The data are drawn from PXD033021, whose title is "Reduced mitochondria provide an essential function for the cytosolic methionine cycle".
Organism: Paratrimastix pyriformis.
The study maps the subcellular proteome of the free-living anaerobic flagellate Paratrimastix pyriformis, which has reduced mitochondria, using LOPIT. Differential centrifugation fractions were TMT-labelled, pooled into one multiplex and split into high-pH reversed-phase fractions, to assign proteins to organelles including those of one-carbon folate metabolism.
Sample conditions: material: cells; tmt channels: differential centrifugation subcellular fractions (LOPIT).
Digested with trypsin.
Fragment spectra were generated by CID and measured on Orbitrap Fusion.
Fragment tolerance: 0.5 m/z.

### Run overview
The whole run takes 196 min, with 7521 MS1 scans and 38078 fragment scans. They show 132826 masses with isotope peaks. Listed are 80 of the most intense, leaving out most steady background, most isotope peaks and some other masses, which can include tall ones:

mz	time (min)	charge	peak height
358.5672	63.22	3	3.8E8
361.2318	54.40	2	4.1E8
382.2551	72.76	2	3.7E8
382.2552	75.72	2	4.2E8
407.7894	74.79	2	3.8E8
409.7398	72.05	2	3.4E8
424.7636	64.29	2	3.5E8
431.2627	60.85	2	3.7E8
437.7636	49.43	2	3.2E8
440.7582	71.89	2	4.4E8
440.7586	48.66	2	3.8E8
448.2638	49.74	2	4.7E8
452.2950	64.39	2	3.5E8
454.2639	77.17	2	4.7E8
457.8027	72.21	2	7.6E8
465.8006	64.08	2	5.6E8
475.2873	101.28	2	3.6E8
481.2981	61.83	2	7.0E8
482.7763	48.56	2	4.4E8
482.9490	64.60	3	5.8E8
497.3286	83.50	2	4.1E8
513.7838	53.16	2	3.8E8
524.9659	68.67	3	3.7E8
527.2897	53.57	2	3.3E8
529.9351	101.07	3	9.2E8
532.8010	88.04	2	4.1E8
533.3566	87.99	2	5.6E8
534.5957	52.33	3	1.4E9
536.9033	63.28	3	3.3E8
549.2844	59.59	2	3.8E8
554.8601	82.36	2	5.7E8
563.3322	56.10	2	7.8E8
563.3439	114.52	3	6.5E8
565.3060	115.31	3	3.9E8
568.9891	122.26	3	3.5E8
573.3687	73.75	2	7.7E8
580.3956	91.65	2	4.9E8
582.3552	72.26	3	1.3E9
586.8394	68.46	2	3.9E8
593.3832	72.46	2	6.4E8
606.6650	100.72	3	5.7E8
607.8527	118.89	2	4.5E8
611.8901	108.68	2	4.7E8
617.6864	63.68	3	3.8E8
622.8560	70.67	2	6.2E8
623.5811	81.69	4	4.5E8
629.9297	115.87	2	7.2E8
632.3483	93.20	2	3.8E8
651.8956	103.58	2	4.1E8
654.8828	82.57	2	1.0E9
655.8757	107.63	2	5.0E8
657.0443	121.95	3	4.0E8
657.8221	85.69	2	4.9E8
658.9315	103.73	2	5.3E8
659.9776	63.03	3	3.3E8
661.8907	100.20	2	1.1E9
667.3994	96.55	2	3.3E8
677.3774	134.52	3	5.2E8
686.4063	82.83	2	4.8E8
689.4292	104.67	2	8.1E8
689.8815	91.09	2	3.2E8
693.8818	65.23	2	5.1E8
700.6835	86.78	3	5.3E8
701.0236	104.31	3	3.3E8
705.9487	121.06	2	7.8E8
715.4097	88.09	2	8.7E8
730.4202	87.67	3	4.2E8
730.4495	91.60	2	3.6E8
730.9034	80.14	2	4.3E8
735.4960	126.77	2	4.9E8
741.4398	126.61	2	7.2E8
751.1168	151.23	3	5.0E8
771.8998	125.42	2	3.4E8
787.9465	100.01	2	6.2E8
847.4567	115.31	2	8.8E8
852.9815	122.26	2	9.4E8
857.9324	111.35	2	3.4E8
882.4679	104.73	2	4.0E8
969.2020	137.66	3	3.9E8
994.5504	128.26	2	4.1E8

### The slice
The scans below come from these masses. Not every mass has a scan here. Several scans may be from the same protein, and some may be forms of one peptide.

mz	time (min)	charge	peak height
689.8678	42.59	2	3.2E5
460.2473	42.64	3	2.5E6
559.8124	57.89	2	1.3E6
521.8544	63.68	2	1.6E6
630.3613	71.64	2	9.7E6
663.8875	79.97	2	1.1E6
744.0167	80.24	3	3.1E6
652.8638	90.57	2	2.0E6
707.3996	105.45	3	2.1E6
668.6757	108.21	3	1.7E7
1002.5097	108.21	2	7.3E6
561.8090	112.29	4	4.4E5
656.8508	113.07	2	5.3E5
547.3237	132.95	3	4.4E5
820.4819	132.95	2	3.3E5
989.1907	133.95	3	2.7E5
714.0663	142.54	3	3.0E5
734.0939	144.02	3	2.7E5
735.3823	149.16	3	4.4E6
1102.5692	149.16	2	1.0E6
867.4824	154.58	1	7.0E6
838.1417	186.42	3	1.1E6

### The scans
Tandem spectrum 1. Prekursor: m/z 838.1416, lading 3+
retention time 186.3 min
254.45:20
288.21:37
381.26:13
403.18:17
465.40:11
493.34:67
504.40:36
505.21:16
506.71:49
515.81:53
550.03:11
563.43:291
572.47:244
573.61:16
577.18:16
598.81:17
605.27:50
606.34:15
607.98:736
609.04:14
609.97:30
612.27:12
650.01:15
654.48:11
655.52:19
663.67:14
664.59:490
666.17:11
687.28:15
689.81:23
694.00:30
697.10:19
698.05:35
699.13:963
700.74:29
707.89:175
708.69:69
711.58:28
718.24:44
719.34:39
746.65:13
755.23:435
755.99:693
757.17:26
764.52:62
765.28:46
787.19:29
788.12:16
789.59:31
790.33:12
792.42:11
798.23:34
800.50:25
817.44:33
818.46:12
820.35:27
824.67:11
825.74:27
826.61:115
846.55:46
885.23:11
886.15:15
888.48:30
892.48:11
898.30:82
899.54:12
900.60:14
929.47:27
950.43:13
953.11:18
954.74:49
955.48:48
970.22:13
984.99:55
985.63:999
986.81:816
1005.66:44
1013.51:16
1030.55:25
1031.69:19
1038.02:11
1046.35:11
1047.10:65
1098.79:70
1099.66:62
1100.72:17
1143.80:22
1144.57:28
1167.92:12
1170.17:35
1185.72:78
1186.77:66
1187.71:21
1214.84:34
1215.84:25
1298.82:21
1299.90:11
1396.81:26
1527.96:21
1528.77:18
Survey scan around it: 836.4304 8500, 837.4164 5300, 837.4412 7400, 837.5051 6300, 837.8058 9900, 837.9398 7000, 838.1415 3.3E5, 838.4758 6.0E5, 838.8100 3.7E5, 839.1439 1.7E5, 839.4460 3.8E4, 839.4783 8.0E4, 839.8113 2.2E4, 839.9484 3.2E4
Labelled peaks: 288.21 is y2 +LR, 800.50 is y8, 1098.79 is y11 +GIQ, 1185.72 is y12 +S, 1298.82 is y13 +I, 1030.55 is b7, 515.81 is b7^2, 1143.80 is b8 +L, 572.47 is b8^2, 1214.84 is b9 +A, 607.98 is b9^2, 664.59 is b10^2 +I, 707.89 is b11^2 +S, 563.43 is b8-18^2, 1396.81 is b11-18, 699.13 is b11-18^2, 1031.69 is b7 isotope, 1186.77 is y12 isotope, 1215.84 is b9 isotope, 1299.90 is y13 isotope
Proposed peptide: [TMT6plex]-LLASMRELAISGIQSPDAAALR (45%) or [TMT6plex]-LLASMRELAISIGQSPDAAALR (10%)

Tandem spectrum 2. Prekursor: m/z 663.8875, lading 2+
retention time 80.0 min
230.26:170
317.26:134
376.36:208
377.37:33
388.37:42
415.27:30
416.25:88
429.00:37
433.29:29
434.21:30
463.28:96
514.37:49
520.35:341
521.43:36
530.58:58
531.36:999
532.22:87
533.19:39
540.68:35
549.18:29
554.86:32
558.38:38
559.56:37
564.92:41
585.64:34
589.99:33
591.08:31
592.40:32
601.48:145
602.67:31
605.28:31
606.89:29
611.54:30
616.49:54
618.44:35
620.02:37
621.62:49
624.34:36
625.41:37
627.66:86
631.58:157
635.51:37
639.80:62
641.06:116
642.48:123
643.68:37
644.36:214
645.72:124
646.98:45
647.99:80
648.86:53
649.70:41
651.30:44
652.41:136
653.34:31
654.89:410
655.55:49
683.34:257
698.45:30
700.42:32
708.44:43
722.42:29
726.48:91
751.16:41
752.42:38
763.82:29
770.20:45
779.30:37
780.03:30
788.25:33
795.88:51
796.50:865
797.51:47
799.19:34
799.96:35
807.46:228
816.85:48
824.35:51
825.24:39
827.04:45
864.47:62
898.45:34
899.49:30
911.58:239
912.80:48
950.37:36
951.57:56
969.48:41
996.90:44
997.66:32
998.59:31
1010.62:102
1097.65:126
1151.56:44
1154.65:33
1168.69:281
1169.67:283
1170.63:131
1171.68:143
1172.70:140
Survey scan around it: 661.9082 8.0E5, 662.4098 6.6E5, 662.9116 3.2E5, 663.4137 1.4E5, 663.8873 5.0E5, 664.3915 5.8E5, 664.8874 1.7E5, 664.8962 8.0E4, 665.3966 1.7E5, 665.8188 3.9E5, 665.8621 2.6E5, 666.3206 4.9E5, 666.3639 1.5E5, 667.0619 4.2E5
Labelled peaks: 376.36 is y1 +K[TMT6plex], 463.28 is y2 +S, 520.35 is y3 +G, 683.34 is y4 +Y, 796.50 is y5 +L, 911.58 is y6 +D, 1010.62 is y7 +V, 317.26 is b1 +[TMT6plex]-S, 416.25 is b2 +V, 531.36 is b3 +D, 644.36 is b4 +L, 807.46 is b5 +Y, 864.47 is b6 +G, 951.57 is b7 +S, 388.37 is a2, 654.89 is precursor-18^2, 377.37 is y1 isotope, 521.43 is y3 isotope, 532.22 is b3 isotope, 797.51 is y5 isotope
Proposed peptide: [TMT6plex]-SVDLYGSK[TMT6plex] (99%)

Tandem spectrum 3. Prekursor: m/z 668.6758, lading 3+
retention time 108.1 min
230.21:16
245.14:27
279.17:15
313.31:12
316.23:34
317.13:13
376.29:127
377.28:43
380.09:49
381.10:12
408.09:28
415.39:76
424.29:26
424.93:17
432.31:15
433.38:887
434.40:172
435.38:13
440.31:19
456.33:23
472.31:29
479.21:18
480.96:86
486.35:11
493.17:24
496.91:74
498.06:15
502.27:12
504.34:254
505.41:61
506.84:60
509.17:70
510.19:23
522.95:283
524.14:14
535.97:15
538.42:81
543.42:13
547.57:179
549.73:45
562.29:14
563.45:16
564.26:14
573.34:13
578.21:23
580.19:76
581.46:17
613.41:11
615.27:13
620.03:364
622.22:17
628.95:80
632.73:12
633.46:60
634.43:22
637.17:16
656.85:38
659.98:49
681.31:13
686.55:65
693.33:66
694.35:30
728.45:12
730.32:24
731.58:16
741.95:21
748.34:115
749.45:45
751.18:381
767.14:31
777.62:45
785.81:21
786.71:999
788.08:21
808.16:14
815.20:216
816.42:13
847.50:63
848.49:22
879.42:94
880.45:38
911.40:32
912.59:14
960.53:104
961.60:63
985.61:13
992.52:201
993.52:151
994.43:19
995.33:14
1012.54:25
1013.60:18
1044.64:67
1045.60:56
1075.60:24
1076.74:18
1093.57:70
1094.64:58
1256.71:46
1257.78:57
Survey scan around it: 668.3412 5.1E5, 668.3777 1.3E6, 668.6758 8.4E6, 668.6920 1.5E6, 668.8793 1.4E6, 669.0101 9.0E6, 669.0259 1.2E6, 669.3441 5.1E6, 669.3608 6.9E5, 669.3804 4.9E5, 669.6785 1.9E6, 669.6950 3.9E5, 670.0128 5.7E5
Labelled peaks: 376.29 is y1 +K[TMT6plex], 433.38 is y2 +G, 504.34 is y3 +A, 633.46 is y4 +E, 748.34 is y5 +D, 911.40 is y6 +Y, 456.33 is y6^2, 1012.54 is y7 +T, 506.84 is y7^2, 693.33 is b4, 879.42 is b5 +W, 992.52 is b6 +I, 496.91 is b6^2, 1093.57 is b7 +T, 547.57 is b7^2, 1256.71 is b8 +Y, 628.95 is b8^2, 751.18 is b10^2 +DE, 786.71 is b11^2 +A, 815.20 is b12^2 +G, 415.39 is y2-18, 1075.60 is b7-18, 538.42 is b7-18^2, 620.03 is b8-18^2, 377.28 is y1 isotope, 434.40 is y2 isotope, 505.41 is y3 isotope, 634.43 is y4 isotope, 694.35 is b4 isotope, 749.45 is y5 isotope, 880.45 is b5 isotope, 912.59 is y6 isotope, 993.52 is b6 isotope, 1013.60 is y7 isotope, 1076.74 is b7-18 isotope, 1094.64 is b7 isotope
Proposed peptide: [TMT6plex]-GNYEWITYDEAGK[TMT6plex] (99%)

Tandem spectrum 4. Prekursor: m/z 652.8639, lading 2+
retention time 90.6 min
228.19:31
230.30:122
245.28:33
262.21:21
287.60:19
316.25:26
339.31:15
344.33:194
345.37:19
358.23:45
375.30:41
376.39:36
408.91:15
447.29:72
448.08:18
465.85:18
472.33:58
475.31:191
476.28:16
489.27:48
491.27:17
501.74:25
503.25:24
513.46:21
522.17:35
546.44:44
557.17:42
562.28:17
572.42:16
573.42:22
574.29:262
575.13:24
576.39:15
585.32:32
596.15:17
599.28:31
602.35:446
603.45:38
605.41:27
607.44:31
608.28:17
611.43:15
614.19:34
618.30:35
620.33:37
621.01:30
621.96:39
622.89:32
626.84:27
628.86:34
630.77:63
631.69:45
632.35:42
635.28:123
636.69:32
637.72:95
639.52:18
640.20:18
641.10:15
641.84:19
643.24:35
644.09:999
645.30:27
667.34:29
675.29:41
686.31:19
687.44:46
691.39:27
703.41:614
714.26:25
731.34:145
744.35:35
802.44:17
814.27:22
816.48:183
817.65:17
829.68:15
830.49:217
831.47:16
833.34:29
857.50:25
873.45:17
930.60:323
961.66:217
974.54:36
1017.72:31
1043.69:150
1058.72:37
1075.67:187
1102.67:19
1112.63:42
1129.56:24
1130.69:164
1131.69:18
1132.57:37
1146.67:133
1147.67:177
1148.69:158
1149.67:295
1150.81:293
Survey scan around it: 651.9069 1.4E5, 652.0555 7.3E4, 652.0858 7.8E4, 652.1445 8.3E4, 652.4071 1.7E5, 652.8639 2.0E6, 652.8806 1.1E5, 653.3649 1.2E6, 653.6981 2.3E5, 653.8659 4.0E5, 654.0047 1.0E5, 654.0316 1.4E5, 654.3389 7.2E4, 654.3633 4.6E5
Labelled peaks: 262.21 is y2 +SR, 375.30 is y3 +L, 489.27 is y4 +N, 602.35 is y5 +L, 731.34 is y6 +E, 830.49 is y7 +V, 961.66 is y8 +M, 344.33 is b1 +[TMT6plex]-N, 475.31 is b2 +M, 574.29 is b3 +V, 703.41 is b4 +E, 816.48 is b5 +L, 930.60 is b6 +N, 1043.69 is b7 +L, 1130.69 is b8 +S, 358.23 is y3-17, 585.32 is y5-17, 1112.63 is b8-18, 316.25 is a1, 447.29 is a2, 546.44 is a3, 644.09 is precursor-18^2, 476.28 is b2 isotope, 575.13 is b3 isotope, 603.45 is y5 isotope, 817.65 is b5 isotope, 831.47 is y7 isotope, 1131.69 is b8 isotope
Proposed peptide: [TMT6plex]-NMVELNLSR (99%)

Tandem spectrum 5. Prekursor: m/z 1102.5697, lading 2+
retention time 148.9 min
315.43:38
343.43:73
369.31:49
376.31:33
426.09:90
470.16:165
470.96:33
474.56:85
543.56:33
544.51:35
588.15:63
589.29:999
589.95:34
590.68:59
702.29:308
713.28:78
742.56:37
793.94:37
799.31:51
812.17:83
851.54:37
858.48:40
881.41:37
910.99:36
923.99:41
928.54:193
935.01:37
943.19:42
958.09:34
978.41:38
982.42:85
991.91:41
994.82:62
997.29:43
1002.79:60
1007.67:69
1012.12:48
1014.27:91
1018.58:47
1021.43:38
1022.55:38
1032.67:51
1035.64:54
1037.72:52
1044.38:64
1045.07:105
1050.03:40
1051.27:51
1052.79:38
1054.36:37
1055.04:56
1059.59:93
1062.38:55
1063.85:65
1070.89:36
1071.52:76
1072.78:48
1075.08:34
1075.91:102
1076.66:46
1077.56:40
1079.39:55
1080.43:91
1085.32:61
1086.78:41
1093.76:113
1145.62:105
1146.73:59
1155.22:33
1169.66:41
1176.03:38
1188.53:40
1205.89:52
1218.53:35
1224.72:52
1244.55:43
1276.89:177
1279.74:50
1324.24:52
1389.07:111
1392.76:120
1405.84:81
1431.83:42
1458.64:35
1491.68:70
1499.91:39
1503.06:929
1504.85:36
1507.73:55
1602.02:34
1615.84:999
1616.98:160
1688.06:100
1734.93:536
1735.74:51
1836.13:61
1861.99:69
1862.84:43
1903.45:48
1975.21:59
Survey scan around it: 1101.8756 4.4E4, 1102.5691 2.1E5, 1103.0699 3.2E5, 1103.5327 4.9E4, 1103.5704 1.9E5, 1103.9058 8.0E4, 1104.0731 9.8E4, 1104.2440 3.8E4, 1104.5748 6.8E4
Labelled peaks: 369.31 is y3 +PPR, 470.16 is y4 +T, 713.28 is y6 +QD, 812.17 is y7 +V, 1145.62 is y10 +GYL, 1276.89 is y11 +M, 1405.84 is y12 +E, 1503.06 is y13 +P, 1615.84 is y14 +L, 1861.99 is y16 +MD, 343.43 is b1 +[TMT6plex]-L, 474.56 is b2 +M, 589.29 is b3 +D, 702.29 is b4 +L, 928.54 is b6 +PE, 1059.59 is b7 +M, 1279.74 is b9 +GY, 1392.76 is b10 +L, 1491.68 is b11 +V, 1734.93 is b13 +QD, 1836.13 is b14 +T, 1071.52 is y9-17, 315.43 is a1, 1093.76 is precursor-18^2, 470.96 is y4 isotope, 1146.73 is y10 isotope, 1616.98 is y14 isotope, 1735.74 is b13 isotope, 1862.84 is y16 isotope
Proposed peptide: [TMT6plex]-LMDLPEMGYLVQDTPPR (99%)

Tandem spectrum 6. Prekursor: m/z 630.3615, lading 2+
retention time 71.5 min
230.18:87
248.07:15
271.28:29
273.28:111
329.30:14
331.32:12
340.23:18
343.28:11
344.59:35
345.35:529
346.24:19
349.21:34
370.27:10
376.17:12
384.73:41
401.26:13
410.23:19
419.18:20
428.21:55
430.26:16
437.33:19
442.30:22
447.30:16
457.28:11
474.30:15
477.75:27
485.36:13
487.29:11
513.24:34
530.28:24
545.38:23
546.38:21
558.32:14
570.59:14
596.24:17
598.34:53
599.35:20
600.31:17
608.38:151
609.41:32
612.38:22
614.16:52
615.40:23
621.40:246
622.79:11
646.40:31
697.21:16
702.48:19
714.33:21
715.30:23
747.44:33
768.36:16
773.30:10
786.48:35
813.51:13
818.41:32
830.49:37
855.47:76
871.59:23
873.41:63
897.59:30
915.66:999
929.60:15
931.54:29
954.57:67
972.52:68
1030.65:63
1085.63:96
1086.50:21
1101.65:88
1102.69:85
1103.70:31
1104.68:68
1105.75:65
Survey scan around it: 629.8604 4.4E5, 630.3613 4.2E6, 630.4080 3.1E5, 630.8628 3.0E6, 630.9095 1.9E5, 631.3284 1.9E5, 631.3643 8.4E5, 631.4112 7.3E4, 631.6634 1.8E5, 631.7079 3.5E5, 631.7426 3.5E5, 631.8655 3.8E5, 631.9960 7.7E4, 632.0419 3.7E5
Labelled peaks: 545.38 is y5, 273.28 is y5^2, 646.40 is y6 +T, 747.44 is y7 +T, 818.41 is y8 +A, 915.66 is y9 +P, 345.35 is b1 +[TMT6plex]-D, 442.30 is b2 +P, 513.24 is b3 +A, 614.16 is b4 +T, 715.30 is b5 +T, 786.48 is b6 +A, 873.41 is b7 +S, 972.52 is b8 +V, 1085.63 is b9 +L, 271.28 is y2-17, 897.59 is y9-18, 855.47 is b7-18, 954.57 is b8-18, 621.40 is precursor-18^2, 1086.50 is b9 isotope
Proposed peptide: [TMT6plex]-DPATTASVLR (99%)

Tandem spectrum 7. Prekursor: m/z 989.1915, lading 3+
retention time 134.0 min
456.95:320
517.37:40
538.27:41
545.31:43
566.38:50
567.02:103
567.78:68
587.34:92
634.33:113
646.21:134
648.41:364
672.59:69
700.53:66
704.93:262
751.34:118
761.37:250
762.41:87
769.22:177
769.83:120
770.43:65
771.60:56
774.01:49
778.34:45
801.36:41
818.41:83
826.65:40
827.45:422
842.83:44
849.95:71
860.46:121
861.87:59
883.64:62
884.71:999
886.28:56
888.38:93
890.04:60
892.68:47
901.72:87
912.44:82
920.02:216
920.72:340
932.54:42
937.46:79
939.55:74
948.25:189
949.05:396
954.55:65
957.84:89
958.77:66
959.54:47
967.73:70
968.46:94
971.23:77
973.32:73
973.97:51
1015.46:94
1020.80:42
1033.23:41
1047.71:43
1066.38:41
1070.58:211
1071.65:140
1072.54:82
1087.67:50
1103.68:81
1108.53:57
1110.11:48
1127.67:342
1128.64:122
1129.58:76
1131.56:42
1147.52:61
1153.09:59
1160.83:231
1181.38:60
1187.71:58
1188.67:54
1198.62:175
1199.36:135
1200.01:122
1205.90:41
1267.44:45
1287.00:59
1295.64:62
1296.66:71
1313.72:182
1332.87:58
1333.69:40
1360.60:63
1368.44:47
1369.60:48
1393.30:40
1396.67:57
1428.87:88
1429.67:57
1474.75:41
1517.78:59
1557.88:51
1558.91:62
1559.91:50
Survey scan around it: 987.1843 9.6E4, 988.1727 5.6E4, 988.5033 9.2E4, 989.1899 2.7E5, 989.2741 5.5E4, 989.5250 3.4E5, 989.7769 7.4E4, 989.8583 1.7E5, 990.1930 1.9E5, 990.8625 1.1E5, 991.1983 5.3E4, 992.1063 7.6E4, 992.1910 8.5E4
Labelled peaks: 517.37 is y5, 646.21 is y6 +E, 761.37 is y7 +D, 860.46 is y8 +V, 1070.58 is y10 +PL, 1127.67 is y11 +G, 1198.62 is y12 +A, 1313.72 is y13 +D, 1557.88 is y15 +ED, 587.34 is b1 +[TMT6plex]-K[TMT6plex], 700.53 is b2 +L, 456.95 is b4^2 +PD, 567.02 is b6^2 +YG, 648.41 is b7^2 +Y, 704.93 is b8^2 +L, 884.71 is b11^2 +EDD, 920.02 is b12^2 +A, 1160.83 is b17^2, 1296.66 is y13-17, 672.59 is a2, 762.41 is y7 isotope, 1071.65 is y10 isotope, 1128.64 is y11 isotope, 1558.91 is y15 isotope
Proposed peptide: [TMT6plex]-K[TMT6plex]LPDYGYLEDDAGPLVDETLAGR (99%)

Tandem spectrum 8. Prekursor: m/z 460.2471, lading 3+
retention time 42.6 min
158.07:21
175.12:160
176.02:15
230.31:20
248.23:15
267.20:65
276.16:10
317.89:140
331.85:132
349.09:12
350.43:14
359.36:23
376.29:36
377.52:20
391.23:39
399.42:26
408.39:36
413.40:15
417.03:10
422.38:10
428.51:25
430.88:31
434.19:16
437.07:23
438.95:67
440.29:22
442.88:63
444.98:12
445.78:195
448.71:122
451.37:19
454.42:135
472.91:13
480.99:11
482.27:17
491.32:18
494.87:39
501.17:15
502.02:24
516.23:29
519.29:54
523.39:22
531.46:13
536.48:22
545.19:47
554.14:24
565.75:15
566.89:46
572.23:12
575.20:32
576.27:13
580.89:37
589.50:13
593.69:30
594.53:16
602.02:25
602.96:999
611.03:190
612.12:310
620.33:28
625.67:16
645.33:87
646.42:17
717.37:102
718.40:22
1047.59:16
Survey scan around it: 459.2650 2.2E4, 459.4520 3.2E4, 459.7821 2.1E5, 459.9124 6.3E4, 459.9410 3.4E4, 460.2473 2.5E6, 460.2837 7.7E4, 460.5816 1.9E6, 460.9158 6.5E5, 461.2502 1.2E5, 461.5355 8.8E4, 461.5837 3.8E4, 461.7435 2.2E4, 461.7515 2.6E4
Labelled peaks: 175.12 is y1 +R, 391.23 is y3 +TD, 519.29 is y4 +Q, 620.33 is y5 +T, 717.37 is y6 +P, 359.36 is y6^2, 502.02 is y8^2 +RE, 267.20 is b2^2 +[TMT6plex]-FR, 331.85 is b3^2 +E, 430.88 is b5^2 +PT, 494.87 is b6^2 +Q, 602.96 is b8^2 +TD, 158.07 is y1-17, 645.33 is b3-17, 536.48 is b7-18^2, 454.42 is precursor-18^3, 646.42 is b3-17 isotope, 718.40 is y6 isotope
Proposed peptide: [TMT6plex]-FREPTQTDR (99%)

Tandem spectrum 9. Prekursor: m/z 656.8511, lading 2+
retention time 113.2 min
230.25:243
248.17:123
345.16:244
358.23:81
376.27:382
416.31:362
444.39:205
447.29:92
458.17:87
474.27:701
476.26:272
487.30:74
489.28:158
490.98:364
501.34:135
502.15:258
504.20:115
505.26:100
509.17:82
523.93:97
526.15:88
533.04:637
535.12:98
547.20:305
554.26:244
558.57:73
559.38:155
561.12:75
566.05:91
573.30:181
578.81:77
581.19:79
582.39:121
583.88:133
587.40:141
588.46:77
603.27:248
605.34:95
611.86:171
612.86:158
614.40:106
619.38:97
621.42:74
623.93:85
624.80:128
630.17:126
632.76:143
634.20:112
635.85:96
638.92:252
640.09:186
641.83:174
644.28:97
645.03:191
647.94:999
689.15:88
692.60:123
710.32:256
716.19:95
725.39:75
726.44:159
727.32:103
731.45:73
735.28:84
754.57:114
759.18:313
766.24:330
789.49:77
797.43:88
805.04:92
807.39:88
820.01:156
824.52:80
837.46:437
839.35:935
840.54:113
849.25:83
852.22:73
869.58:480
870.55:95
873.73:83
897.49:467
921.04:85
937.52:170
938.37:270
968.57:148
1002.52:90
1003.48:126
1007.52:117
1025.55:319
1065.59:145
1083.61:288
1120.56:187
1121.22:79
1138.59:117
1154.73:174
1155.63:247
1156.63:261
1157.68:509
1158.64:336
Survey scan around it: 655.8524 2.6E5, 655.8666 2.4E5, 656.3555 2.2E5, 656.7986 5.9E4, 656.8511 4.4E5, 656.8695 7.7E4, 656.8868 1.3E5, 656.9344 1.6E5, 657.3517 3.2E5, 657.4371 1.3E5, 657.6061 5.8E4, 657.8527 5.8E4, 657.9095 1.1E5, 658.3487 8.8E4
Labelled peaks: 474.27 is y4, 603.27 is y5 +E, 766.24 is y6 +Y, 897.49 is y7 +M, 416.31 is b1 +[TMT6plex]-W, 547.20 is b2 +M, 710.32 is b3 +Y, 839.35 is b4 +E, 938.37 is b5 +V, 1025.55 is b6 +S, 1138.59 is b7 +L, 1007.52 is b6-18, 1120.56 is b7-18, 647.94 is precursor-18^2, 840.54 is b4 isotope
Proposed peptide: [TMT6plex]-WMYEVSLR (95%)

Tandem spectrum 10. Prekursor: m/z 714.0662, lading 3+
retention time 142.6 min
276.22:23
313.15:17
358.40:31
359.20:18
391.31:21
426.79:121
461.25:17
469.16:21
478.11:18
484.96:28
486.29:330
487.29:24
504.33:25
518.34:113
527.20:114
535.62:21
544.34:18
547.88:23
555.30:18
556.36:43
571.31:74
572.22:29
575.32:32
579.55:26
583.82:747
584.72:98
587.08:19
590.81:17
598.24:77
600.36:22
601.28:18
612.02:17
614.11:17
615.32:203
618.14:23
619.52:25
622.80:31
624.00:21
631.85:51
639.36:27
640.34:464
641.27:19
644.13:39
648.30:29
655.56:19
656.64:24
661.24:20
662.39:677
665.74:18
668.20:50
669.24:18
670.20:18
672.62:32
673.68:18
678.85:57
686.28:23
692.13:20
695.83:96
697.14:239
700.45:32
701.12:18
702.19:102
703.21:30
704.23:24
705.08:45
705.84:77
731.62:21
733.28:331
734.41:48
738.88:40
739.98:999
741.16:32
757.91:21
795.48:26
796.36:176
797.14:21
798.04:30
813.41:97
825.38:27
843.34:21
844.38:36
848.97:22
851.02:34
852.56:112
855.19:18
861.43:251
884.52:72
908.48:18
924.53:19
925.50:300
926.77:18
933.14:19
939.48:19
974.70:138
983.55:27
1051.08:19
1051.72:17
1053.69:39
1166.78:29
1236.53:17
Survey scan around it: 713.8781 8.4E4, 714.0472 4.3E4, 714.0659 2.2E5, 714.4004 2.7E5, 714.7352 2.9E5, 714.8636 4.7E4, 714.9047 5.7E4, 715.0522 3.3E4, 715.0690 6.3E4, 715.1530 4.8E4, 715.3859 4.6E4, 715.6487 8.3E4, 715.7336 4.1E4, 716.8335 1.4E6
Labelled peaks: 276.22 is y2 +TR, 391.31 is y3 +D, 662.39 is y6 +PSS, 733.28 is y7 +A, 861.43 is y8 +Q, 571.31 is b3 +[TMT6plex]-EVL, 852.56 is b6 +PAI, 426.79 is b6^2, 1053.69 is b8 +SN, 1166.78 is b9 +L, 583.82 is b9^2, 640.34 is b10^2 +L, 739.98 is b12^2 +QA, 695.83 is b11-18^2 or b11-17^2, 974.70 is y9 or b17-18^2, 572.22 is b3 isotope, 734.41 is y7 isotope
Proposed peptide: [TMT6plex]-EVLPAISNLLQAPSSDTR (99%)

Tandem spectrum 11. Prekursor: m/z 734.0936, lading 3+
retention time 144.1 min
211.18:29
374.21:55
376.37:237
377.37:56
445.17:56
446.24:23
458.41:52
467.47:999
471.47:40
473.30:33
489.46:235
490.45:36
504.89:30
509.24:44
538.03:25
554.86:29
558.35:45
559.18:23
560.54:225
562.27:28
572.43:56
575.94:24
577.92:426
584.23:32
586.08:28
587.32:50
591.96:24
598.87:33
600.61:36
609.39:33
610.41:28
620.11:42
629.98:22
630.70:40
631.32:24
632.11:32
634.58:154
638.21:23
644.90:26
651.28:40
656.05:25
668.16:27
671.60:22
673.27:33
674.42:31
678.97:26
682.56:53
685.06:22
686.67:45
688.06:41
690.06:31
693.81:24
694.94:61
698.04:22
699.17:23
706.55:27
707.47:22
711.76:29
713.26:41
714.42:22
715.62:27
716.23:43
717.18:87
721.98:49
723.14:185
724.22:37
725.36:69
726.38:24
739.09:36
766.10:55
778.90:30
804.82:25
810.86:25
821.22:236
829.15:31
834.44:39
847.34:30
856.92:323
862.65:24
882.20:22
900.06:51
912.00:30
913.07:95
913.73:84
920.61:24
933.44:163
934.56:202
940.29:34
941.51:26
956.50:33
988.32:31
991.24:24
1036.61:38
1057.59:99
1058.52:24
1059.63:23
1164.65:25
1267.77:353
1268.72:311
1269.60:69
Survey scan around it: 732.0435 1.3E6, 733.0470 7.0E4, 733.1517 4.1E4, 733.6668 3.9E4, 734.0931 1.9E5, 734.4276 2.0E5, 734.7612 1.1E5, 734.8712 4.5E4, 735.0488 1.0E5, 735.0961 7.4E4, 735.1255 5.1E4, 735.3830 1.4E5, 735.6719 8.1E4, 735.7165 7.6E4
Labelled peaks: 376.37 is y1 +K[TMT6plex], 489.46 is y2 +L, 560.54 is y3 +A, 467.47 is y6^2 +PLY, 572.43 is y8^2 +PI, 629.98 is y9^2 +D, 1057.59 is b7, 577.92 is b8^2 +P, 1267.77 is b9 +I, 634.58 is b9^2, 821.22 is b12^2 +PLY, 856.92 is b13^2 +A, 706.55 is y4-17, 913.07 is b14^2 or y14-18^2, 377.37 is y1 isotope, 490.45 is y2 isotope, 1058.52 is b7 isotope, 1268.72 is b9 isotope
Proposed peptide: [TMT6plex]-QILQDDDPIPLYALK[TMT6plex] (98%)

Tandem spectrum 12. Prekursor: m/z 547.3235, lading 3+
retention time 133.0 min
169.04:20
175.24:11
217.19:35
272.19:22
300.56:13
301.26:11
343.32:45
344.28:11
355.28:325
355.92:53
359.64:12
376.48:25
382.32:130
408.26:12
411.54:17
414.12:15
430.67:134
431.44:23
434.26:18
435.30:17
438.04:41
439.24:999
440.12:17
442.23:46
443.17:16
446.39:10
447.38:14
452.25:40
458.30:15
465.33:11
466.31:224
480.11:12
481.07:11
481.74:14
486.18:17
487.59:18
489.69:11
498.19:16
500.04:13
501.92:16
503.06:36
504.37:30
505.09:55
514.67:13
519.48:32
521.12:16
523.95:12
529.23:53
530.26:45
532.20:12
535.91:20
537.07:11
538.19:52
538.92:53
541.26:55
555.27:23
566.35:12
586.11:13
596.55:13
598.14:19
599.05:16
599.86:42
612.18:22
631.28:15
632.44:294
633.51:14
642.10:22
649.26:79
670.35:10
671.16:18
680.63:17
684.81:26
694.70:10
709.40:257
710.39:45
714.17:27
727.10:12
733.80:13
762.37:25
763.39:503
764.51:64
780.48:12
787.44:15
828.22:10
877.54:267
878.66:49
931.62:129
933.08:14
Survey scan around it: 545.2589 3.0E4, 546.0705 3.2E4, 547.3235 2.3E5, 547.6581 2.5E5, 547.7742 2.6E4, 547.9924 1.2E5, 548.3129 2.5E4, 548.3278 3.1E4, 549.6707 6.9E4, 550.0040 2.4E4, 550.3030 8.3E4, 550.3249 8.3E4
Labelled peaks: 272.19 is y2 +PR, 343.32 is y3 +A, 442.23 is y4 +V, 555.27 is y5 +L, 709.40 is y7 +PG, 355.28 is y7^2, 877.54 is y9 +PA, 439.24 is y9^2, 505.09 is y10^2 +M, 519.48 is b3 +[TMT6plex]-AFA, 632.44 is b4 +L, 763.39 is b5 +M, 931.62 is b7 +PA, 466.31 is b7^2, 599.86 is b10^2 +PGL, 382.32 is b5^2 or y8-17^2, 443.17 is y4 isotope, 633.51 is b4 isotope, 710.39 is y7 isotope, 764.51 is b5 isotope, 878.66 is y9 isotope
Proposed peptide: [TMT6plex]-AFALMPAPGLVAPR (99%)

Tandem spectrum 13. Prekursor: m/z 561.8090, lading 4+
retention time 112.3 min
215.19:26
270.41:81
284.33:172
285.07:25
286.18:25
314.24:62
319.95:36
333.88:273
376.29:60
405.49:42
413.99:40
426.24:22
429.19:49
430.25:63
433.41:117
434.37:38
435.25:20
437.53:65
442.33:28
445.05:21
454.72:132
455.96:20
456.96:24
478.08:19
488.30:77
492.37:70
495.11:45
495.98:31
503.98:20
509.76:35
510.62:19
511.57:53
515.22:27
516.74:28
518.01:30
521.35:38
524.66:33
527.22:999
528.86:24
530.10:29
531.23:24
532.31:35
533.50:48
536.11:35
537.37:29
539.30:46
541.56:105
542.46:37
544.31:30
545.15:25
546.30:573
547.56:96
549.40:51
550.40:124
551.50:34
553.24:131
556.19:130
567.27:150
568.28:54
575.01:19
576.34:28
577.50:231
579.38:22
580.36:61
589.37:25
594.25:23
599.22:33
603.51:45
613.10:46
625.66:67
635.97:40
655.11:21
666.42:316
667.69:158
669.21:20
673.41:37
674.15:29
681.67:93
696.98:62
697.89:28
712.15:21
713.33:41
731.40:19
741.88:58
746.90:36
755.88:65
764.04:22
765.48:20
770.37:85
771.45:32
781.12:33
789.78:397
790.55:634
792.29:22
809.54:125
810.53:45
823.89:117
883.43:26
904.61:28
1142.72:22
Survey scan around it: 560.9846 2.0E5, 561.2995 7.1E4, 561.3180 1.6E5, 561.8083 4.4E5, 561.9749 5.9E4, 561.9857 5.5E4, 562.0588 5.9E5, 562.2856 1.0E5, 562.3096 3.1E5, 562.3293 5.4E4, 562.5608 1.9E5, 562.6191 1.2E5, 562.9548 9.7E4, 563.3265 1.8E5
Labelled peaks: 550.40 is y5, 713.33 is y6 +Y, 770.37 is y7 +G, 883.43 is y8 +I, 546.30 is y10^2 +AH, 789.78 is y14^2, 527.22 is y14^3, 430.25 is b2 +[TMT6plex]-LS, 567.27 is b3 +H, 284.33 is b3^2, 666.42 is b4 +V, 333.88 is b4^2, 577.50 is b8^2, 681.67 is b10^2 +AH, 454.72 is b10^3, 539.30 is a3, 667.69 is y12^2 or b16-18^3, 551.50 is y5 isotope, 568.28 is b3 isotope, 771.45 is y7 isotope
Proposed peptide: [TMT6plex]-LSHVPFQDAHIGYLPLAH (99%)

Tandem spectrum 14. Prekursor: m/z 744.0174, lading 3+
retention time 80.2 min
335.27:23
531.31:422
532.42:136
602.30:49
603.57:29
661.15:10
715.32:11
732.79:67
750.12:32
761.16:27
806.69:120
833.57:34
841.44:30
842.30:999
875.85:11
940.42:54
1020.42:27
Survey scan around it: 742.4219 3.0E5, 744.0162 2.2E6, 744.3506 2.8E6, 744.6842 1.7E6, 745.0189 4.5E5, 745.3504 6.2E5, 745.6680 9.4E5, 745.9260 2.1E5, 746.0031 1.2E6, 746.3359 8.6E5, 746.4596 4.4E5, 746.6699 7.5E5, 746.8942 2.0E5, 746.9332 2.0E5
Labelled peaks: nothing assigned
Proposed peptide: unassigned

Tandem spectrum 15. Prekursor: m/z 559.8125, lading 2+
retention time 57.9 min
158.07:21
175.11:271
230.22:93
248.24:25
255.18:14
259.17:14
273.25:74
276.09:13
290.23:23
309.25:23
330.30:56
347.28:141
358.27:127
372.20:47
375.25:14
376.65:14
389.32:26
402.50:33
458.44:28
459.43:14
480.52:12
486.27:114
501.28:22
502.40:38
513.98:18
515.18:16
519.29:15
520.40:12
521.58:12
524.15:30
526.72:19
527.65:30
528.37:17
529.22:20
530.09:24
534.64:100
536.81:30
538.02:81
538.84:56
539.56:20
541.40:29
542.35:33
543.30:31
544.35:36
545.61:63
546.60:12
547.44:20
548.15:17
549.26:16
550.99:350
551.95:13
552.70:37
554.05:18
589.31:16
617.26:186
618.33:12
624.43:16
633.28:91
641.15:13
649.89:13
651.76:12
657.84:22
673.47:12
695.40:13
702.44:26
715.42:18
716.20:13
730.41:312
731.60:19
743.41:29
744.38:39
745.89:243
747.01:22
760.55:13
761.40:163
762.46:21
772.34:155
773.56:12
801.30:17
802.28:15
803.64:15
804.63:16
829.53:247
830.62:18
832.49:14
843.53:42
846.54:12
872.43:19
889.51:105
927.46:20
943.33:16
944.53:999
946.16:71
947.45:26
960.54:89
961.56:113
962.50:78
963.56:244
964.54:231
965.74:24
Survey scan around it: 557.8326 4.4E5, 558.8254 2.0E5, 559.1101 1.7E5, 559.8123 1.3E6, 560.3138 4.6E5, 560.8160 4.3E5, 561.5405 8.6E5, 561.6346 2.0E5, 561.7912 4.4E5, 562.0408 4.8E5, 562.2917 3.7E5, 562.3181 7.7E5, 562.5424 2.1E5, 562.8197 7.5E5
Labelled peaks: 175.11 is y1 +R, 290.23 is y2 +D, 389.32 is y3 +V, 502.40 is y4 +L, 633.28 is y5 +M, 761.40 is y6 +Q, 358.27 is b1 +[TMT6plex]-Q, 486.27 is b2 +Q, 617.26 is b3 +M, 730.41 is b4 +L, 829.53 is b5 +V, 944.53 is b6 +D, 158.07 is y1-17, 743.41 is y6-18, 744.38 is y6-17, 330.30 is a1, 458.44 is a2, 702.44 is a4, 550.99 is precursor-18^2, 618.33 is b3 isotope, 731.60 is b4 isotope, 762.46 is y6 isotope, 830.62 is b5 isotope
Proposed peptide: [TMT6plex]-QQMLVDR (99%)

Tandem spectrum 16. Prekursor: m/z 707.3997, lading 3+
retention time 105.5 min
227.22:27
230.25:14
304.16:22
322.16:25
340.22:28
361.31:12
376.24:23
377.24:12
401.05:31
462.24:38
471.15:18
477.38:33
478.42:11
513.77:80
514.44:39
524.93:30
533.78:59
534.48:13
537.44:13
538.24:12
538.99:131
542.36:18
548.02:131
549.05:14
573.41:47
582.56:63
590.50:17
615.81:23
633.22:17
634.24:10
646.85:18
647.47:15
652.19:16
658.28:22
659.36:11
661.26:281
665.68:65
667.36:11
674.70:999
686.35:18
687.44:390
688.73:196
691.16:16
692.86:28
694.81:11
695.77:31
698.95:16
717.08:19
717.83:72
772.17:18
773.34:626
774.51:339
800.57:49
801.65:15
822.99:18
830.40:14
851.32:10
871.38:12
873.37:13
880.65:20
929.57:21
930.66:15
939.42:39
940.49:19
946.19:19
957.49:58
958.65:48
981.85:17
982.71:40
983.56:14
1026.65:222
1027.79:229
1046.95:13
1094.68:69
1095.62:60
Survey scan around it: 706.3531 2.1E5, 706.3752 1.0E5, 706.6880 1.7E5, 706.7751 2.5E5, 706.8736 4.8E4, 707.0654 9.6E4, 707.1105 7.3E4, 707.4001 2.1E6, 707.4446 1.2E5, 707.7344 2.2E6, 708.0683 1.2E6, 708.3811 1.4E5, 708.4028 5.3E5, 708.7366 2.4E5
Labelled peaks: 376.24 is y1 +K[TMT6plex], 477.38 is y2 +T, 687.44 is y4 +PL, 800.57 is y5 +L, 929.57 is y6 +E, 1026.65 is y7 +P, 513.77 is y7^2, 582.56 is y8^2 +H, 674.70 is y10^2 +PS, 462.24 is b2 +[TMT6plex]-MT, 658.28 is b4 +PV, 773.34 is b5 +D, 957.49 is b7 +PS, 1094.68 is b8 +H, 548.02 is b8^2, 661.26 is b10^2 +PE, 538.99 is b8-18^2, 478.42 is y2 isotope, 659.36 is b4 isotope, 774.51 is b5 isotope, 801.65 is y5 isotope, 930.66 is y6 isotope, 1095.62 is b8 isotope
Proposed peptide: [TMT6plex]-MTPVDPSHPELPLTK[TMT6plex] (99%)

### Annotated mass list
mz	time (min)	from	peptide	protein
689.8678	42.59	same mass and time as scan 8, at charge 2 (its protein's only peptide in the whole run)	[TMT6plex]-FREPTQTDR	Flagellar radial spoke protein 3 (A0ABQ8UPC0) (rests on one peptide)
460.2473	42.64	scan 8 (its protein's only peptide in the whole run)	[TMT6plex]-FREPTQTDR	Flagellar radial spoke protein 3 (A0ABQ8UPC0) (rests on one peptide)
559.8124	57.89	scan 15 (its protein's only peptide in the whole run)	[TMT6plex]-QQMLVDR	Apoptosis antagonizing transcription factor (A0ABQ8U7U8) (rests on one peptide)
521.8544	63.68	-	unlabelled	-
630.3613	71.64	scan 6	[TMT6plex]-DPATTASVLR	Fatty acyl-CoA synthetase A (A0ABQ8UKW5)
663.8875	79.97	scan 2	[TMT6plex]-SVDLYGSK[TMT6plex]	Cadherin-like beta-sandwich-like domain-containing protein (A0ABQ8UBR7)
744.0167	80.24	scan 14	unlabelled	-
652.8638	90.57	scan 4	[TMT6plex]-NMVELNLSR	Uncharacterized protein (A0ABQ8UFI7)
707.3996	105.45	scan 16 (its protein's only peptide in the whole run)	[TMT6plex]-MTPVDPSHPELPLTK[TMT6plex]	Uncharacterized protein (A0ABQ8UVN8) (rests on one peptide)
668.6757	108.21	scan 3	[TMT6plex]-GNYEWITYDEAGK[TMT6plex]	Fatty acyl-CoA synthetase A (A0ABQ8UKW5)
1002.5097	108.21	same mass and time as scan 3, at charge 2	[TMT6plex]-GNYEWITYDEAGK[TMT6plex]	Fatty acyl-CoA synthetase A (A0ABQ8UKW5)
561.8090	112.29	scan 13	[TMT6plex]-LSHVPFQDAHIGYLPLAH	Fatty acyl-CoA synthetase A (A0ABQ8UKW5)
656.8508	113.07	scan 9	[TMT6plex]-WMYEVSLR	E3 ubiquitin-protein ligase (A0ABQ8UMF3)
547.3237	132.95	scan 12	[TMT6plex]-AFALMPAPGLVAPR	E3 ubiquitin-protein ligase (A0ABQ8UMF3)
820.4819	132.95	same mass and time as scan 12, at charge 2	[TMT6plex]-AFALMPAPGLVAPR	E3 ubiquitin-protein ligase (A0ABQ8UMF3)
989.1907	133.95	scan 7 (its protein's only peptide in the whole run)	[TMT6plex]-K[TMT6plex]LPDYGYLEDDAGPLVDETLAGR	F-box domain-containing protein (A0ABQ8UFG3) (rests on one peptide)
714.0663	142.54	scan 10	[TMT6plex]-EVLPAISNLLQAPSSDTR	Serine/threonine-protein kinase RUNKEL (A0ABQ8UUY5)
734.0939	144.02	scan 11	[TMT6plex]-QILQDDDPIPLYALK[TMT6plex]	Serine/threonine-protein kinase RUNKEL (A0ABQ8UUY5)
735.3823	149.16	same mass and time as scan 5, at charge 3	[TMT6plex]-LMDLPEMGYLVQDTPPR	Fatty acyl-CoA synthetase A (A0ABQ8UKW5)
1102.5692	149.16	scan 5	[TMT6plex]-LMDLPEMGYLVQDTPPR	Fatty acyl-CoA synthetase A (A0ABQ8UKW5)
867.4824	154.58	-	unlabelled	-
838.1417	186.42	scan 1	[TMT6plex]-LLASMRELAISGIQSPDAAALR (only a guess)	Uncharacterized protein (A0ABQ8UFI7), if the peptide is right

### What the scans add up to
- Scans 3, 5, 6 and 13: 4 peptides of Fatty acyl-CoA synthetase A (PAPYR_5123, A0ABQ8UKW5). These scans cover residues 61-73, 244-261, 482-498 and 515-524 of its 706 residues.
- Scans 9 and 12: 2 peptides of E3 ubiquitin-protein ligase (PAPYR_5721, A0ABQ8UMF3). These scans cover residues 296-303 and 588-601 of its 1622 residues.
- Scans 10 and 11: 2 peptides of Serine/threonine-protein kinase RUNKEL (PAPYR_1591, A0ABQ8UUY5). These scans cover residues 424-441 and 478-492 of its 795 residues.